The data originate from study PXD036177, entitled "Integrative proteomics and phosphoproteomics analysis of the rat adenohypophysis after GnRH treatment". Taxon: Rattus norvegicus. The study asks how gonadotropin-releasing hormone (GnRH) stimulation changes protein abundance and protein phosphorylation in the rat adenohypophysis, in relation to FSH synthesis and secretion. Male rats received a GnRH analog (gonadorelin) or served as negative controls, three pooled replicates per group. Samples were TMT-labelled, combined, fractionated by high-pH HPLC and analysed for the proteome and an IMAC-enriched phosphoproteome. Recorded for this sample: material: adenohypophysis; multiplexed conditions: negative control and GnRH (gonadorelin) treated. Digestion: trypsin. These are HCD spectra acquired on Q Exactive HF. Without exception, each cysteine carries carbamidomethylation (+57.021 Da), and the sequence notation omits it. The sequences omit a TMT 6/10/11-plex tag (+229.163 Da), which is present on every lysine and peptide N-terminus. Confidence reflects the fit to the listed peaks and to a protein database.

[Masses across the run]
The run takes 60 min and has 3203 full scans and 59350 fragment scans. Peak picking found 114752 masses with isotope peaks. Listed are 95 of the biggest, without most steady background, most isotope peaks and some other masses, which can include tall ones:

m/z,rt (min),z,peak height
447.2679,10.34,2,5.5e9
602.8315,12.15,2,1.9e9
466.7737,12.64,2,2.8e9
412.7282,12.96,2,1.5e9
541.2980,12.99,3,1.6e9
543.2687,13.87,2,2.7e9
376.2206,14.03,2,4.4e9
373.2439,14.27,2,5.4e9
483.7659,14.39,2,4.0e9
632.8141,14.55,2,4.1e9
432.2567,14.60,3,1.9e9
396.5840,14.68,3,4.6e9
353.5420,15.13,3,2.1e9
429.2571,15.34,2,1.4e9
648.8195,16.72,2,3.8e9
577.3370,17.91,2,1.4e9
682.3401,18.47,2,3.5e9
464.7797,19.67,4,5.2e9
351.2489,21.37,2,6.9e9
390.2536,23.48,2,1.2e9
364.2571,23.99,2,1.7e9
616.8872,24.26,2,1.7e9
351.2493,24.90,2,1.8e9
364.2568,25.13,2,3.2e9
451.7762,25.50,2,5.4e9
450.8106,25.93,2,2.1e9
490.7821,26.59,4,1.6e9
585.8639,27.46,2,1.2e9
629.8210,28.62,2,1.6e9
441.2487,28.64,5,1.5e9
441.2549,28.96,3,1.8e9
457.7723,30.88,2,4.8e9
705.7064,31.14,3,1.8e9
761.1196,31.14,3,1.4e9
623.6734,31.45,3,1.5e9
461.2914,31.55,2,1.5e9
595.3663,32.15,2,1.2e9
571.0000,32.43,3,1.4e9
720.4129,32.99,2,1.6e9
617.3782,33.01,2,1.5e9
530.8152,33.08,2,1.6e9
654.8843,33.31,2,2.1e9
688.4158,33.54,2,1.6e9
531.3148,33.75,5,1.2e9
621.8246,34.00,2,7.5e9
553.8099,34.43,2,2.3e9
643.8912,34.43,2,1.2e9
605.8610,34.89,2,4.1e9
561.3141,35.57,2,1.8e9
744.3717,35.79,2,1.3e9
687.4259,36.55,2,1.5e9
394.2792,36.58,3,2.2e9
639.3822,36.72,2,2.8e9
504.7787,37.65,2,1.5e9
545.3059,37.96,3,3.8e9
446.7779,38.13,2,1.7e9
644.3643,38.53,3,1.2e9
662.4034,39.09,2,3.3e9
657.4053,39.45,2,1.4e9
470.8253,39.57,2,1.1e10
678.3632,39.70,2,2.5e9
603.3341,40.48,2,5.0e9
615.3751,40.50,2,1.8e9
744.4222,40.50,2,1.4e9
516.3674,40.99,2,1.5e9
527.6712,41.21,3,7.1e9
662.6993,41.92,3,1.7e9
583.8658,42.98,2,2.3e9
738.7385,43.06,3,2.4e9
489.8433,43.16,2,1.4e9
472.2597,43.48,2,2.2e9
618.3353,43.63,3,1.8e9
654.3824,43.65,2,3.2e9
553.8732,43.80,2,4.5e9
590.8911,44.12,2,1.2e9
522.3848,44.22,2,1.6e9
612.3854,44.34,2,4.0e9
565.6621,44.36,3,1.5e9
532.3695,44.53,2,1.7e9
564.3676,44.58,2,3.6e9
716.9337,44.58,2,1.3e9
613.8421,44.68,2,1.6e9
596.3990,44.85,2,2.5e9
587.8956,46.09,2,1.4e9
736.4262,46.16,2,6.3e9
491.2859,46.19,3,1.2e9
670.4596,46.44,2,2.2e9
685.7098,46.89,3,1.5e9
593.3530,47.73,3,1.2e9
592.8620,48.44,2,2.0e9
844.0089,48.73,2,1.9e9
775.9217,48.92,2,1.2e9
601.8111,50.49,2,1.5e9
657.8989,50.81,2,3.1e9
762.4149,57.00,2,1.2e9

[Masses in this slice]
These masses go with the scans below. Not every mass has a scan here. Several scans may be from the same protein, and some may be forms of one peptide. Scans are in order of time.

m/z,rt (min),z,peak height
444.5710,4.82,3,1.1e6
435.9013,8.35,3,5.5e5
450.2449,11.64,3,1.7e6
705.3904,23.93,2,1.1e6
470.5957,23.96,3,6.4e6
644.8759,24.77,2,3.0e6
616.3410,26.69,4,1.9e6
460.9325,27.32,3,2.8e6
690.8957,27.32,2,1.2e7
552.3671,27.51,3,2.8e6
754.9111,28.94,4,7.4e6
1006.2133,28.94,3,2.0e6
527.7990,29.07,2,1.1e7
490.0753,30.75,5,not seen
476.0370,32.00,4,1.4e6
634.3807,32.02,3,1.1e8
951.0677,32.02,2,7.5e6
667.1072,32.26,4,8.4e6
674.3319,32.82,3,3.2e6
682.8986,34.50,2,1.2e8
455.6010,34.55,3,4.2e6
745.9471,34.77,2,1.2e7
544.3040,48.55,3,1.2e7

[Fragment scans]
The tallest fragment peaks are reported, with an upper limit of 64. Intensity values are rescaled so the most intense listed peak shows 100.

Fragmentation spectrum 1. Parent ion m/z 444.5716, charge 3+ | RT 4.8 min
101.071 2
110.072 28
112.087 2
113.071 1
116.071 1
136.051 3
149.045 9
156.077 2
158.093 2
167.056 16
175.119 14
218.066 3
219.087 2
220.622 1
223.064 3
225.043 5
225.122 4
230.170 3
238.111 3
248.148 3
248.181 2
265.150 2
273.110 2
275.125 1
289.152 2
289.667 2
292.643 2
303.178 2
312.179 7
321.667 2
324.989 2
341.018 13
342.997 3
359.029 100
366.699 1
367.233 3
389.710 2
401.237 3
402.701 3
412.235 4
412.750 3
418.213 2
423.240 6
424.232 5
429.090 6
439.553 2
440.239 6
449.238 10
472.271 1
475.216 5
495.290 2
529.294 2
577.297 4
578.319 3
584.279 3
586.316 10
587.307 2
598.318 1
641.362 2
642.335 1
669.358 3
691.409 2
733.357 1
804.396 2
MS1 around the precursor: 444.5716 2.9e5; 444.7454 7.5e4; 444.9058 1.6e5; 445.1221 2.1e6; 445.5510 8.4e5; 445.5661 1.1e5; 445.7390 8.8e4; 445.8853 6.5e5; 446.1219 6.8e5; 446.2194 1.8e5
Candidates, best first:
1. HQM(+15.99)IHHQR (near certain)
From: YLP motif-containing protein 1 (Ylpm1, A0A0G2JYQ3)
Annotated peaks:
175.119 y1
303.178 y2
440.239 y3
220.622 y3^2
577.297 y4
289.152 y4^2
367.233 b1
495.290 b2
248.148 b2^2
321.667 b3^2
158.093 y1-17
691.409 b4-64
423.240 precursor-64^3
101.071 imm Q
110.072 imm H
112.087 imm R-17
230.170 tag ion

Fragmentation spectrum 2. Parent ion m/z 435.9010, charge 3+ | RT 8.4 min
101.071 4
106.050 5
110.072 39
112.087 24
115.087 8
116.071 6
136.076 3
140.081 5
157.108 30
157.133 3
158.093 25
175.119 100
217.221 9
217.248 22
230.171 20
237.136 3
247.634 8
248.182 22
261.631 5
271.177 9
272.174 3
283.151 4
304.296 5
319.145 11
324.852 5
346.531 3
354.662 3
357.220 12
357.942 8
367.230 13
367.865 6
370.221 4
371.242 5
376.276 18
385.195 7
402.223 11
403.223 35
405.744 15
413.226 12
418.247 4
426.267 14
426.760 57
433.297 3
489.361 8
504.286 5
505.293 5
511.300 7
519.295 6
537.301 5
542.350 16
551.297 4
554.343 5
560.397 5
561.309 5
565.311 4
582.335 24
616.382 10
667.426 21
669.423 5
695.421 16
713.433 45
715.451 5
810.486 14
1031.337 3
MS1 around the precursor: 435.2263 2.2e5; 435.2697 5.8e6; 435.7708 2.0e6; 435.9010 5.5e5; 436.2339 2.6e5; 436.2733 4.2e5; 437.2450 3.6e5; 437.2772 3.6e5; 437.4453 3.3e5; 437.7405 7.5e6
Candidates, best first: none found

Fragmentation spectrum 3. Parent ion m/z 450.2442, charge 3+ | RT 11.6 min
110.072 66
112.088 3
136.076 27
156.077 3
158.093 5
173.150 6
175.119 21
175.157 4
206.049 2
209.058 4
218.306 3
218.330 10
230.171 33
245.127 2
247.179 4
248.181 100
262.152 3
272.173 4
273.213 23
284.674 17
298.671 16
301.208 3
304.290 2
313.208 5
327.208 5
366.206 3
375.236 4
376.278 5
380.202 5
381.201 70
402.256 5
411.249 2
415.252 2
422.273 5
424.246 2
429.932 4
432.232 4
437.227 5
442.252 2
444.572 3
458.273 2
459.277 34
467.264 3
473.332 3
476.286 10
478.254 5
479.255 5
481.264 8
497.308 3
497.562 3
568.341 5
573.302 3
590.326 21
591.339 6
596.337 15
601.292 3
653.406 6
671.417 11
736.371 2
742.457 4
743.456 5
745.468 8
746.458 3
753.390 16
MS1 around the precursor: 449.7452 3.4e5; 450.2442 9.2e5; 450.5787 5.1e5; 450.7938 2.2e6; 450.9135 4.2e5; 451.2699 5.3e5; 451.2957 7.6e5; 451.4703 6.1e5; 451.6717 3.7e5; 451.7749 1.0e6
Candidates, best first:
1. ATGHYNTISR (near certain)
From: Regulating synaptic membrane exocytosis protein 2 (Rims2, Q9JIS1)
Annotated peaks:
175.119 y1
262.152 y2
375.236 y3
476.286 y4
590.326 y5
753.390 y6
301.208 b1
402.256 b2
459.277 b3
596.337 b4
298.671 b4^2
380.202 b5^2
437.227 b6^2
158.093 y1-17
245.127 y2-17
458.273 y4-18
573.302 y5-17
736.371 y6-17
273.213 a1
568.341 a4
444.572 precursor-17^3
110.072 imm H
112.088 imm R-17
136.076 imm Y
230.171 tag ion

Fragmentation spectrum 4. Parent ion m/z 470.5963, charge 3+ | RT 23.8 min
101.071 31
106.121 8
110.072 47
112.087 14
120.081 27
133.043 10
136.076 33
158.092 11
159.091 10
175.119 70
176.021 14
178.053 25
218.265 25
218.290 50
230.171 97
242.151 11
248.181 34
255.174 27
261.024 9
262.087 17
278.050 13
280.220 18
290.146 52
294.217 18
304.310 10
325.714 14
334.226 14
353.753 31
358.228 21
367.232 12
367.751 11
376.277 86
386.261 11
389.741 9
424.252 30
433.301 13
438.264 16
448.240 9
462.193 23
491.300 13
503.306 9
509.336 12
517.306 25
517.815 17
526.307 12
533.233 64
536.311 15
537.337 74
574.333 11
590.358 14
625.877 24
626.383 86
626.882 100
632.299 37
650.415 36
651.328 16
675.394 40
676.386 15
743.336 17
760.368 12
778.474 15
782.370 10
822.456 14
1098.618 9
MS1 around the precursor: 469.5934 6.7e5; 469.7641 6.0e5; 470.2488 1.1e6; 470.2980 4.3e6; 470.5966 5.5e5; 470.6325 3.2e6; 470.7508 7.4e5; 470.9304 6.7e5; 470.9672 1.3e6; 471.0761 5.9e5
Candidates, best first:
1. HGILQVAGDDR (near certain)
From: RCG60308, isoform CRA_a (rCG_60308, A6HTC2)
Annotated peaks:
175.119 y1
290.146 y2
462.193 y4
533.233 y5
632.299 y6
760.368 y7
367.232 b1
424.252 b2
537.337 b3
650.415 b4
325.714 b4^2
778.474 b5
389.741 b5^2
503.306 b8^2
158.092 y1-17
743.336 y7-17
509.336 a3
101.071 imm Q
110.072 imm H
112.087 imm R-17
230.171 tag ion

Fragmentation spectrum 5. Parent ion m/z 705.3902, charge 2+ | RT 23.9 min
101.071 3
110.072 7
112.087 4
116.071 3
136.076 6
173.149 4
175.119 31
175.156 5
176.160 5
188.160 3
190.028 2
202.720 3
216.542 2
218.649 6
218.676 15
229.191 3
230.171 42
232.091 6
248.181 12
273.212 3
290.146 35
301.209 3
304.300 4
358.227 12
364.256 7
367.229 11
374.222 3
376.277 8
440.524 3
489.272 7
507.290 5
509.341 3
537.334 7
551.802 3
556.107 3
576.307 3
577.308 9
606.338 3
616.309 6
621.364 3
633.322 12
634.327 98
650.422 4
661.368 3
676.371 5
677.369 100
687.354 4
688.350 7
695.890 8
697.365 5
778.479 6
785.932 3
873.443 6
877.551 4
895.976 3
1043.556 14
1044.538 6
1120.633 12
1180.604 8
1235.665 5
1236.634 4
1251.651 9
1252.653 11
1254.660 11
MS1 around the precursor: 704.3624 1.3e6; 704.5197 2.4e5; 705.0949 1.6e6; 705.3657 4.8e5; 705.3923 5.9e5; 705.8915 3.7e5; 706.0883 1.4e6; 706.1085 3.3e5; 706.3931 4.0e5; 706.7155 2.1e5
The same neutral mass as scan 4, in a different charge state and at about the same time. Recurring here: that scan's b1, b3, b4, b5, y1 and y2.
Candidates, best first:
1. HGILQVAGDDR (near certain)
From: RCG60308, isoform CRA_a (rCG_60308, A6HTC2)
Annotated peaks:
175.119 y1
290.146 y2
873.443 y8
1043.556 y10
367.229 b1
537.334 b3
650.422 b4
778.479 b5
877.551 b6
1120.633 b9
1235.665 b10
509.341 a3
101.071 imm Q
110.072 imm H
112.087 imm R-17
230.171 tag ion

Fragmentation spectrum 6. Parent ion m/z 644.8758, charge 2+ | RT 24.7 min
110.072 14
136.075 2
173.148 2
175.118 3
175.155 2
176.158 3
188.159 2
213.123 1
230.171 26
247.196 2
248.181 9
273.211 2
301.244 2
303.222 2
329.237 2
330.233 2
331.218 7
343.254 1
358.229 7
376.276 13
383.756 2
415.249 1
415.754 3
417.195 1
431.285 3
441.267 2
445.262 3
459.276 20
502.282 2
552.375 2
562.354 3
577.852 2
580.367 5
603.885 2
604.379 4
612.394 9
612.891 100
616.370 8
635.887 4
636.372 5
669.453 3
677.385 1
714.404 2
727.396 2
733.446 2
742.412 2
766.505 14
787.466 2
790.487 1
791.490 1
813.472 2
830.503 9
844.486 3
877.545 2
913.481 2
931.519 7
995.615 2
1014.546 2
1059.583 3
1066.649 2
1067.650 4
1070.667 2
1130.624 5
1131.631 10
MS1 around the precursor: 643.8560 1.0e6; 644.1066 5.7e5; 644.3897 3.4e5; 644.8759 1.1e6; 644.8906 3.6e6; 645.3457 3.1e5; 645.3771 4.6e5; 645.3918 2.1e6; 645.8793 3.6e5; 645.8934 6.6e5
Candidates, best first:
1. QSGPQWK (very likely)
From: YLP motif-containing protein 1 (Ylpm1, A0A0G2JYQ3)
Annotated peaks:
376.276 y1
562.354 y2
787.466 y4
844.486 y5
931.519 y6
358.229 b1
445.262 b2
502.282 b3
727.396 b5
913.481 b6
330.233 a1
230.171 tag ion

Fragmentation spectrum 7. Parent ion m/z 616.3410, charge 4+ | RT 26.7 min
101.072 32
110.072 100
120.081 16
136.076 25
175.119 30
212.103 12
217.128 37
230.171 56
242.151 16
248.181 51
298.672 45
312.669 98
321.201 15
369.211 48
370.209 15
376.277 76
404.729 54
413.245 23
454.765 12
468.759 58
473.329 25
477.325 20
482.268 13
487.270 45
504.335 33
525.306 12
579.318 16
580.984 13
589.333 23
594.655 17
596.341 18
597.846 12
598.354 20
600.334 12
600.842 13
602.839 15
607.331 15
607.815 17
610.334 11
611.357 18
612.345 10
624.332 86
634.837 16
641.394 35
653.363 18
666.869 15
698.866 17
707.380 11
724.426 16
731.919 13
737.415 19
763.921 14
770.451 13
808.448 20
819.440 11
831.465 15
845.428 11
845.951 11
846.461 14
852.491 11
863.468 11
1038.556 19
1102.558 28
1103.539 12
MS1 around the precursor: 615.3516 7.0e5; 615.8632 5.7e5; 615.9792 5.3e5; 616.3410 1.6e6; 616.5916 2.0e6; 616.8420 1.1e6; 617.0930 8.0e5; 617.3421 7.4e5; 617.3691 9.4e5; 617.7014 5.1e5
Candidates, best first:
1. EQHLAQLQQLQQM(+15.99)HQK (near certain)
From: YLP motif-containing protein 1 (Ylpm1, A0A0G2JYQ3)
Annotated peaks:
376.277 y1
504.335 y2
641.394 y3
321.201 y3^2
579.318 y7^2
707.380 y9^2
763.921 y10^2
863.468 y12^2
487.270 b2
624.332 b3
312.669 b3^2
737.415 b4
369.211 b4^2
808.448 b5
404.729 b5^2
468.759 b6^2
525.306 b7^2
589.333 b8^2
653.363 b9^2
852.491 y5-64
634.837 y8-17^2
698.866 y9-17^2
731.919 y10-64^2
819.440 y11-17^2
831.465 y12-64^2
596.341 a3
242.151 QL internal
370.209 QLQ internal
101.072 imm Q
110.072 imm H
230.171 tag ion

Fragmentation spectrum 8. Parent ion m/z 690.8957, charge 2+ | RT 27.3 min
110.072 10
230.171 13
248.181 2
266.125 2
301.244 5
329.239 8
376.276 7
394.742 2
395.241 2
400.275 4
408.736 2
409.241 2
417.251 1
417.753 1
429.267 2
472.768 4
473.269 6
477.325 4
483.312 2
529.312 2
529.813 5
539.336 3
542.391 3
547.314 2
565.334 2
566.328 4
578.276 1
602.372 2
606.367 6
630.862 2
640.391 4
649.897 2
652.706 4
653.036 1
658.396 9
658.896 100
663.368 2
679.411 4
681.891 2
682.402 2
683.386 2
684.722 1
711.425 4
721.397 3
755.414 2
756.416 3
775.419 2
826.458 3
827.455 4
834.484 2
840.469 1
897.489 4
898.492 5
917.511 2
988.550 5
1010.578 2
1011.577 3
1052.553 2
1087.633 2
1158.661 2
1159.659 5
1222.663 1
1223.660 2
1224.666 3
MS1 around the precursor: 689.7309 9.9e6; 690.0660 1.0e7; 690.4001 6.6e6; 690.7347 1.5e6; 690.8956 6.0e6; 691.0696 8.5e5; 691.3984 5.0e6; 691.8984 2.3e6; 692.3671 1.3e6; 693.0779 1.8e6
Candidates, best first:
1. VAM(+15.99)IDETK (near certain)
From: MICOS complex subunit Mic60 (Immt, Q3KR86)
Annotated peaks:
376.276 y1
477.325 y2
606.367 y3
721.397 y4
834.484 y5
1052.553 y7
329.239 b1
400.275 b2
547.314 b3
775.419 b5
408.736 y5-18^2
917.511 y6-64
988.550 y7-64
483.312 b3-64
711.425 b5-64
840.469 b6-64
301.244 a1
658.896 precursor-64^2
681.891 precursor-18^2
230.171 tag ion

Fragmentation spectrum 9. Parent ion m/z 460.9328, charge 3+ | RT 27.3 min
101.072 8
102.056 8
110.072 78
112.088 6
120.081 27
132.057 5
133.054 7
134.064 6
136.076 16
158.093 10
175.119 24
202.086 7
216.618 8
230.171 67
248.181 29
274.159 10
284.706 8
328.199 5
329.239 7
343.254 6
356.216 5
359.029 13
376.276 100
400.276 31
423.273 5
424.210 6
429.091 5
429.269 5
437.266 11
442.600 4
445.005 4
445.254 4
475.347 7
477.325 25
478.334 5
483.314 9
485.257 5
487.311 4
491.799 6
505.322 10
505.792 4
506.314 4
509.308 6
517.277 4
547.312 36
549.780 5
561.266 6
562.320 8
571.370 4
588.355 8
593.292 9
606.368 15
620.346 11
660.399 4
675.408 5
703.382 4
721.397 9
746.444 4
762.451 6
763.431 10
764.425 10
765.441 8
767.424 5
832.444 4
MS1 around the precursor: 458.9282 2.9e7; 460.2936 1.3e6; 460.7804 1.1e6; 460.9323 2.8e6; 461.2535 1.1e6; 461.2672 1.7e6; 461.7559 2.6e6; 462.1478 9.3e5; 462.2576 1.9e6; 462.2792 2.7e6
Same neutral mass as scan 8, in a different charge state and at about the same time. Shared peaks include scan 8's b1, b2, b3, y1, y2, y3 and y4.
Candidates, best first:
1. VAM(+15.99)IDETK (near certain)
From: MICOS complex subunit Mic60 (Immt, Q3KR86)
Annotated peaks:
376.276 y1
477.325 y2
606.368 y3
721.397 y4
329.239 b1
400.276 b2
547.312 b3
660.399 b4
588.355 y3-18
703.382 y4-18
483.314 b3-64
102.056 imm E
230.171 tag ion

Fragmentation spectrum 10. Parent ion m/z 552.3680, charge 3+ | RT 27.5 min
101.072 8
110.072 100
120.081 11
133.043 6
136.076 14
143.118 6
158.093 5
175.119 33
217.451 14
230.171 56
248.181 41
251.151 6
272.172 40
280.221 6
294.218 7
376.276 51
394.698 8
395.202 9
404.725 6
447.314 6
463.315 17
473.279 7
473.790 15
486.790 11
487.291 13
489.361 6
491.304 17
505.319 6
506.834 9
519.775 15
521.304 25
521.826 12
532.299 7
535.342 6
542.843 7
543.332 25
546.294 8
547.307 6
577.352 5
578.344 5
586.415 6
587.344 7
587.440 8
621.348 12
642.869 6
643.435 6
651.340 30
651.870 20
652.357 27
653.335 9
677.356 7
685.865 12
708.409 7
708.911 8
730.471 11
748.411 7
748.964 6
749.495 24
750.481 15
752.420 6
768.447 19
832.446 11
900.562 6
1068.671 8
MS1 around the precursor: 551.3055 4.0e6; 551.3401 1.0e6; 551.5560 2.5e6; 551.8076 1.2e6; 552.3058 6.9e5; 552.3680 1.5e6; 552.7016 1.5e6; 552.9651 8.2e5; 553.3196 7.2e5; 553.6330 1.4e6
Candidates, best first:
1. KPIQSGPLK (very likely)
From: MICOS complex subunit Mic60 (Immt, Q3KR86)
Annotated peaks:
376.276 y1
489.361 y2
586.415 y3
643.435 y4
730.471 y5
1068.671 y8
294.218 b1^2
463.315 b4^2
506.834 b5^2
535.342 b6^2
101.072 imm Q
230.171 tag ion

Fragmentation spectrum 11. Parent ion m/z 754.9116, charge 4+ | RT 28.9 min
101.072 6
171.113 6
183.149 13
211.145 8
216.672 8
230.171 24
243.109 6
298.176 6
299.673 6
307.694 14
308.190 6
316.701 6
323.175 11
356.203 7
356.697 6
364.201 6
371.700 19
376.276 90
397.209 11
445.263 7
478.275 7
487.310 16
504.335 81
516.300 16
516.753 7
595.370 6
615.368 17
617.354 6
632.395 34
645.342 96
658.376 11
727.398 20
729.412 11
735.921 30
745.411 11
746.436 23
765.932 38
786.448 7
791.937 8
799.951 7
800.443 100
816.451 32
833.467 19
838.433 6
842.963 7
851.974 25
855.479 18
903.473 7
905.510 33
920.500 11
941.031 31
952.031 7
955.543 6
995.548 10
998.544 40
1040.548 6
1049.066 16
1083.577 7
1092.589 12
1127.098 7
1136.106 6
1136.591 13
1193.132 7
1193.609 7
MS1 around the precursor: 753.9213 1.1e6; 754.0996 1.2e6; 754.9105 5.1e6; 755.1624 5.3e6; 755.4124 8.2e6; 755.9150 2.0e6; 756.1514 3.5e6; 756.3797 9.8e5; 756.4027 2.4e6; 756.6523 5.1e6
Candidates, best first:
1. SQAEPLSGNKEPLADTSSNQQK (near certain)
From: YLP motif-containing protein 1 (Ylpm1, A0A0G2JYQ3)
Annotated peaks:
376.276 y1
504.335 y2
632.395 y3
316.701 y3^2
746.436 y4
833.467 y5
920.500 y6
445.263 b2
516.300 b3
645.342 b4
855.479 b6
735.921 b10^2
800.443 b11^2
905.510 b13^2
941.031 b14^2
998.544 b15^2
1049.066 b16^2
1092.589 b17^2
1136.106 b18^2
1193.132 b19^2
487.310 y2-17
615.368 y3-17
308.190 y3-17^2
729.412 y4-17
816.451 y5-17
903.473 y6-17
791.937 b11-17^2
1040.548 b16-17^2
1083.577 b17-18^2
1127.098 b18-18^2
183.149 PL-28 internal
211.145 PL internal
243.109 NQ internal
298.176 PLS internal
397.209 PLAD internal
658.376 GNKE internal
101.072 imm Q
230.171 tag ion

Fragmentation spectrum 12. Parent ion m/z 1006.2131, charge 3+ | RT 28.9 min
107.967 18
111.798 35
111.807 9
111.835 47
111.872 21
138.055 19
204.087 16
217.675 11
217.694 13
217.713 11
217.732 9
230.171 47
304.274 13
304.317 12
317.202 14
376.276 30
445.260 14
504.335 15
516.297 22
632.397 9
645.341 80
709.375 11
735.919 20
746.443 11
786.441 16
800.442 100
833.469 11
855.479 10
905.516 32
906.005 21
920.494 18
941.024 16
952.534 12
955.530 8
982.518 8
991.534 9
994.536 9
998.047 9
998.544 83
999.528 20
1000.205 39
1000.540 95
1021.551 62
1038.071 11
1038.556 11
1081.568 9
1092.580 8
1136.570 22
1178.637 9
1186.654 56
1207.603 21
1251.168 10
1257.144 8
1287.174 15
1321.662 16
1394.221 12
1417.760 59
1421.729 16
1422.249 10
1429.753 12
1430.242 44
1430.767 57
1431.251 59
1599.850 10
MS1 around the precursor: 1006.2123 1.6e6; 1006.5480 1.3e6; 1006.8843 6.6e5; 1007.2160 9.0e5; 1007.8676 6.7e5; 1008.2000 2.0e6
Same neutral mass as scan 11, at another charge and at about the same time. The peaks in common include that scan's b15^2, b17^2, y1, y2, y3, y4, y5 and y6.
Candidates, best first:
1. SQAEPLSGNKEPLADTSSNQQK (near certain)
From: YLP motif-containing protein 1 (Ylpm1, A0A0G2JYQ3)
Annotated peaks:
376.276 y1
504.335 y2
632.397 y3
746.443 y4
833.469 y5
920.494 y6
1021.551 y7
1136.570 y8
1207.603 y9
1417.760 y11
709.375 y11^2
952.534 y13^2
1038.071 y15^2
1081.568 y16^2
1186.654 y18^2
1251.168 y19^2
317.202 b1
445.260 b2
516.297 b3
645.341 b4
855.479 b6
999.528 b8
735.919 b10^2
1599.850 b11
800.442 b11^2
905.516 b13^2
941.024 b14^2
998.544 b15^2
1092.580 b17^2
1257.144 b20^2
982.518 b8-17
1000.205 precursor-18^3
1000.540 precursor-17^3
230.171 tag ion

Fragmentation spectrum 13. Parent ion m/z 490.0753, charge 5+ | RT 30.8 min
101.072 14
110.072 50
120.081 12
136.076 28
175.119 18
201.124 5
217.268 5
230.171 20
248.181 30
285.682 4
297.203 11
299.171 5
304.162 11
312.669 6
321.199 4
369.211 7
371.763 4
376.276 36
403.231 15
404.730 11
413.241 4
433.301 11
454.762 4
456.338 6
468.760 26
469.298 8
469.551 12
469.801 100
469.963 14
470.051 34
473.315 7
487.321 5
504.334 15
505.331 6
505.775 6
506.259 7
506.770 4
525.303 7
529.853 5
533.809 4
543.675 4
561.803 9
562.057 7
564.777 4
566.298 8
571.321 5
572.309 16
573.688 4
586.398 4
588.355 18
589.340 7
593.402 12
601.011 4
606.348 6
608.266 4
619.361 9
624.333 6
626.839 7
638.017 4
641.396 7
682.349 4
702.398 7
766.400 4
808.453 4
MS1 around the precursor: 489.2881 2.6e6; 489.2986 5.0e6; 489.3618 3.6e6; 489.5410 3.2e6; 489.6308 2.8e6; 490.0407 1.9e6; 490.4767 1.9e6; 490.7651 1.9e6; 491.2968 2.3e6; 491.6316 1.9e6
Compared with scan 7, this peptide measures about 15.99 Da lighter. The peaks in common include that scan's b5, b5^2, b6^2, b7^2, y1, y2, y3 and y3^2. Moved by the same mass, divided by the ion's charge: that scan's y7^2 to 571.321.
Candidates, best first:
1. EQHLAQLQQLQQMHQK (near certain)
From: YLP motif-containing protein 1 (Ylpm1, A0A0G2JYQ3)
Annotated peaks:
376.276 y1
504.334 y2
641.396 y3
321.199 y3^2
571.321 y7^2
624.333 b3
312.669 b3^2
369.211 b4^2
808.453 b5
404.730 b5^2
468.760 b6^2
525.303 b7^2
626.839 y8-17^2
101.072 imm Q
110.072 imm H
230.171 tag ion

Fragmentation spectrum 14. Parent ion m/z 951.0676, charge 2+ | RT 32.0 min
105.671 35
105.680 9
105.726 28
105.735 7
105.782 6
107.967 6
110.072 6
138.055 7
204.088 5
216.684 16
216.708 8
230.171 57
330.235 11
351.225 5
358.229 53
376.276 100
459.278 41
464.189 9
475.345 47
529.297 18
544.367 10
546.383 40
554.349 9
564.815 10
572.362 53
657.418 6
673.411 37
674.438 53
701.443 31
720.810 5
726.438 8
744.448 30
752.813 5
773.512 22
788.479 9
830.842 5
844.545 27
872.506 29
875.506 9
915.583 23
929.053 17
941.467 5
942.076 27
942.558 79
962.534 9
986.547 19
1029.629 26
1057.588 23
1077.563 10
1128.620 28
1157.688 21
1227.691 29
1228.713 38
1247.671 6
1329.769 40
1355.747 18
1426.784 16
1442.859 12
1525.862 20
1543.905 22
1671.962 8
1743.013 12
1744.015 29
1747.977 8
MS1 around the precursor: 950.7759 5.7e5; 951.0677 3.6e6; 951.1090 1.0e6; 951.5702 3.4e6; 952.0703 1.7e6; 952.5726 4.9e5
Candidates, best first:
1. QTITAQNAAVQAVK (near certain)
From: MICOS complex subunit Mic60 (Immt, Q3KR86)
Annotated peaks:
376.276 y1
475.345 y2
546.383 y3
674.438 y4
773.512 y5
844.545 y6
915.583 y7
1029.629 y8
1157.688 y9
1228.713 y10
1329.769 y11
1442.859 y12
1543.905 y13
358.229 b1
459.278 b2
572.362 b3
673.411 b4
744.448 b5
872.506 b6
986.547 b7
1057.588 b8
1128.620 b9
1227.691 b10
1355.747 b11
1426.784 b12
1525.862 b13
657.418 y4-17
554.349 b3-18
726.438 b5-18
330.235 a1
544.367 a3
942.558 precursor-17^2
230.171 tag ion

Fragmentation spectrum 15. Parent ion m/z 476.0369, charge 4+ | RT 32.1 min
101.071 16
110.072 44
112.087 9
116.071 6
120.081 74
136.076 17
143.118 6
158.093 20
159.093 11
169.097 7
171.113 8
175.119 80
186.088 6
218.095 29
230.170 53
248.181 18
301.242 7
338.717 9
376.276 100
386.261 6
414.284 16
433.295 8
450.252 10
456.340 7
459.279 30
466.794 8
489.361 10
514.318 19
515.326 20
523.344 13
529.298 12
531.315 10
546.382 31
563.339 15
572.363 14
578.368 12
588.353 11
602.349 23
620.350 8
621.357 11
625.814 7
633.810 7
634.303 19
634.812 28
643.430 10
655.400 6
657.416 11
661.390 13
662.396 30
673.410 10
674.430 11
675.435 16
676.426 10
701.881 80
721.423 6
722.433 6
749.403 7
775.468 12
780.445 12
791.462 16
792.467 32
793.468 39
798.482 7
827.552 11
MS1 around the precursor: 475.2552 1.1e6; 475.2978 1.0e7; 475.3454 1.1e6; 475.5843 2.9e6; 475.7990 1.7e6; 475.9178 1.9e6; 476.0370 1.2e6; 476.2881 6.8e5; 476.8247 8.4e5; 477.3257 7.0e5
Same neutral mass as scan 14, at another charge and at about the same time. The peaks in common include scan 14's b2, b3, b4, y1 and y3.
Candidates, best first:
1. QTITAQNAAVQAVK (near certain)
From: MICOS complex subunit Mic60 (Immt, Q3KR86)
Annotated peaks:
376.276 y1
546.382 y3
459.279 b2
572.363 b3
673.410 b4
657.416 y4-17
655.400 b4-18
101.071 imm Q
230.170 tag ion

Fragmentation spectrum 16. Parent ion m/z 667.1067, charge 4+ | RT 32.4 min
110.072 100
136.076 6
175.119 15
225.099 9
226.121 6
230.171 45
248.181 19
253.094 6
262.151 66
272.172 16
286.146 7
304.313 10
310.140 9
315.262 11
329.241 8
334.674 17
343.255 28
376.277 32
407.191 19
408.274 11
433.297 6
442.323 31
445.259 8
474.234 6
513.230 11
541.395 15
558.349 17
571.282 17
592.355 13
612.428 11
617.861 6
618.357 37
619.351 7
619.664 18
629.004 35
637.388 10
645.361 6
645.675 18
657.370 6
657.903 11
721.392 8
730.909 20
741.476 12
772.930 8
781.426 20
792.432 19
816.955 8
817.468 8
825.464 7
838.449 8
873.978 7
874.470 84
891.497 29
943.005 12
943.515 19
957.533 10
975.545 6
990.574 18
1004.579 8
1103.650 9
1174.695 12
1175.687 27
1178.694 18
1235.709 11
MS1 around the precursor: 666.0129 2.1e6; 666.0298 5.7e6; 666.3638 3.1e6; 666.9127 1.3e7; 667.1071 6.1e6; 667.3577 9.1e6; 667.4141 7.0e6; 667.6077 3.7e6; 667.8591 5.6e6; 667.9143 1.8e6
Candidates, best first:
1. LKDFGSEPQTADHLPPPDSR (near certain)
From: YLP motif-containing protein 1 (Ylpm1, A0A0G2JYQ3)
Annotated peaks:
175.119 y1
262.151 y2
474.234 y4
571.282 y5
286.146 y5^2
334.674 y6^2
781.426 y7
343.255 b1
408.274 b3^2
1235.709 b7
618.357 b7^2
730.909 b9^2
816.955 b11^2
874.470 b12^2
943.005 b13^2
629.004 b13^3
772.930 b10-17^2
315.262 a1
225.099 DH-28 internal
226.121 PQ internal
253.094 DH internal
310.140 PPD internal
407.191 PPPD internal
445.259 HLPP internal
513.230 PQTAD internal
110.072 imm H
230.171 tag ion

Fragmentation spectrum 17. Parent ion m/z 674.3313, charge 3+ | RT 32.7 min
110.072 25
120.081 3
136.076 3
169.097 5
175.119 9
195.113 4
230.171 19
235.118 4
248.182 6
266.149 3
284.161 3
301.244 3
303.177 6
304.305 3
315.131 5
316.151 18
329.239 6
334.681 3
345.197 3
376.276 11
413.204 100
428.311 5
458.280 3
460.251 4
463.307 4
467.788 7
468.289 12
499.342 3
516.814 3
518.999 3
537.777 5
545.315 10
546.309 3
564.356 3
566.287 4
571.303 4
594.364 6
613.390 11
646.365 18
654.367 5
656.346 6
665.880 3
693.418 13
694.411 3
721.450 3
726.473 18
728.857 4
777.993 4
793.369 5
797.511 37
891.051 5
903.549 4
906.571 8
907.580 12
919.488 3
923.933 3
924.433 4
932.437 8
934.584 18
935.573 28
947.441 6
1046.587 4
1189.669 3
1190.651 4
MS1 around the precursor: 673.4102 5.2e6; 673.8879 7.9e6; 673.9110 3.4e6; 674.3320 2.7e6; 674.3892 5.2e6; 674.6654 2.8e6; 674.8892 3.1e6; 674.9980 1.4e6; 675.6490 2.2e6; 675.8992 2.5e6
Candidates, best first:
1. SDRPPYEGPPMFGGER (very likely)
From: YLP motif-containing protein 1 (Ylpm1, A0A0G2JYQ3)
Annotated peaks:
175.119 y1
793.369 y7
947.441 y9
537.777 b7^2
566.287 b8^2
728.857 b11^2
923.933 b15^2
571.303 b3-17
334.681 b4-17^2
120.081 imm F
136.076 imm Y
230.171 tag ion
924.433 b15^2 iso1

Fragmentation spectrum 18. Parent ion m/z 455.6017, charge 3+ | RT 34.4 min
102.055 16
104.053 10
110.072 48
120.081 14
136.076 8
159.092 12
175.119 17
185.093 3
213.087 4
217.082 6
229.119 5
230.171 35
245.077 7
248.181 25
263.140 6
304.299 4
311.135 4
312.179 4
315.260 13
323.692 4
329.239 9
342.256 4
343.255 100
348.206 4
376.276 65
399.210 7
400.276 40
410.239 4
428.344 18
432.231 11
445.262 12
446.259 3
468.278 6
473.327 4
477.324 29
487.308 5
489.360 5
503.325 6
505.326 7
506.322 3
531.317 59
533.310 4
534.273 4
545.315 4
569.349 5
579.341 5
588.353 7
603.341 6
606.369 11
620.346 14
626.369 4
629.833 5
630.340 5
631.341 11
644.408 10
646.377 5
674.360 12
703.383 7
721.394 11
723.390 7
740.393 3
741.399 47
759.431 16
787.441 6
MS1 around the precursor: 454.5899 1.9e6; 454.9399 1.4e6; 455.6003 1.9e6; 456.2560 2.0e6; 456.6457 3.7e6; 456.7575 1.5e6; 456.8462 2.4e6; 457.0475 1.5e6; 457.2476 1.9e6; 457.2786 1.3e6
Compared with scan 9, this peptide measures about 15.99 Da lighter. The peaks in common include scan 9's b1, b2, y1, y2, y3 and y4. Shifted by that mass: that scan's b3 to 531.317.
Candidates, best first:
1. VAMIDETK (near certain)
From: MICOS complex subunit Mic60 (Immt, Q3KR86)
Annotated peaks:
376.276 y1
477.324 y2
606.369 y3
721.394 y4
329.239 b1
400.276 b2
531.317 b3
759.431 b5
588.353 y3-18
703.383 y4-18
503.325 a3
102.055 imm E
104.053 imm M
230.171 tag ion

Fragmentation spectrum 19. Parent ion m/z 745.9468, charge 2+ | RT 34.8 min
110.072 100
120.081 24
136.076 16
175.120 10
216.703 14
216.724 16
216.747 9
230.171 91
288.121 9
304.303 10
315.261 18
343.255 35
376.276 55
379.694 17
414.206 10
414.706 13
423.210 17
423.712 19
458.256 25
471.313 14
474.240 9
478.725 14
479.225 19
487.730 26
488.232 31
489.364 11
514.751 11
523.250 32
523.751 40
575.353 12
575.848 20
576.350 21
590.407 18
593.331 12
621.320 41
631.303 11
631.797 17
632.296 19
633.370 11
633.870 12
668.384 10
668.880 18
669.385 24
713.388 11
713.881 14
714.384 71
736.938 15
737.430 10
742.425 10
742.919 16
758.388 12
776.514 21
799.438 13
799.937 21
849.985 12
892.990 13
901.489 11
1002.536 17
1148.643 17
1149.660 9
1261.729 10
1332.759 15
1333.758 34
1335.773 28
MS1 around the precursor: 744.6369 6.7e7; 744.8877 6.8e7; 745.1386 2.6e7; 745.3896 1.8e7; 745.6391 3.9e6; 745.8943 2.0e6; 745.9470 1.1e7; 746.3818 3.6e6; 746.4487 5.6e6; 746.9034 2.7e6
Candidates, best first:
1. IQEDSVTLK (near certain)
From: Rap2 interacting protein x, isoform CRA_c (Ripx, A6KKI6)
Annotated peaks:
376.276 y1
489.364 y2
590.407 y3
776.514 y5
1148.643 y8
343.255 b1
471.313 b2
901.489 b6
1002.536 b7
315.261 a1
736.938 precursor-18^2
737.430 precursor-17^2
230.171 tag ion

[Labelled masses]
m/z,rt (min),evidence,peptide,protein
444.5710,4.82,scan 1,HQM(+15.99)IHHQR,Ylpm1
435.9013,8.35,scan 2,unassigned,-
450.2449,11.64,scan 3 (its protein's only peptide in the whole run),ATGHYNTISR,Rims2 (rests on one peptide)
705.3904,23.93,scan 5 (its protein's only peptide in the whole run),HGILQVAGDDR,"RCG60308, isoform CRA_a (A6HTC2) (rests on one peptide)"
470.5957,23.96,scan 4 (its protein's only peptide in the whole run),HGILQVAGDDR,"RCG60308, isoform CRA_a (A6HTC2) (rests on one peptide)"
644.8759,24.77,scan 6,QSGPQWK,Ylpm1
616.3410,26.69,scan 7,EQHLAQLQQLQQM(+15.99)HQK,Ylpm1
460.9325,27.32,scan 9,VAM(+15.99)IDETK,Immt
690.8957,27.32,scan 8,VAM(+15.99)IDETK,Immt
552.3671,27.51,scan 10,KPIQSGPLK,Immt
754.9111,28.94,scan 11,SQAEPLSGNKEPLADTSSNQQK,Ylpm1
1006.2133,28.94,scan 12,SQAEPLSGNKEPLADTSSNQQK,Ylpm1
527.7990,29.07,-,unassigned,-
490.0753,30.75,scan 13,EQHLAQLQQLQQMHQK,Ylpm1
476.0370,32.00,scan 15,QTITAQNAAVQAVK,Immt
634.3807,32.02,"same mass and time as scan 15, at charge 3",QTITAQNAAVQAVK,Immt
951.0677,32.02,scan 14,QTITAQNAAVQAVK,Immt
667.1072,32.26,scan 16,LKDFGSEPQTADHLPPPDSR,Ylpm1
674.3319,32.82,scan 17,SDRPPYEGPPMFGGER,Ylpm1
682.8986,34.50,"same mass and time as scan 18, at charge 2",VAMIDETK,Immt
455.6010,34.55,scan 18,VAMIDETK,Immt
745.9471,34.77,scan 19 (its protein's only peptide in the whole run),IQEDSVTLK,Ripx (rests on one peptide)
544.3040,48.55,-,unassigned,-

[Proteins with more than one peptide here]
- Scans 1, 6, 7, 11, 12, 13, 16 and 17: 6 peptides of YLP motif-containing protein 1 (Ylpm1, A0A0G2JYQ3). These scans cover residues 56-71, 126-133, 813-819, 839-860, 1456-1475 and 1755-1770 of its 2131 residues.
- Scans 8, 9, 10, 14, 15 and 18: 3 peptides of MICOS complex subunit Mic60 (Immt, Q3KR86). These scans cover residues 102-110, 189-202 and 597-604 of its 609 residues.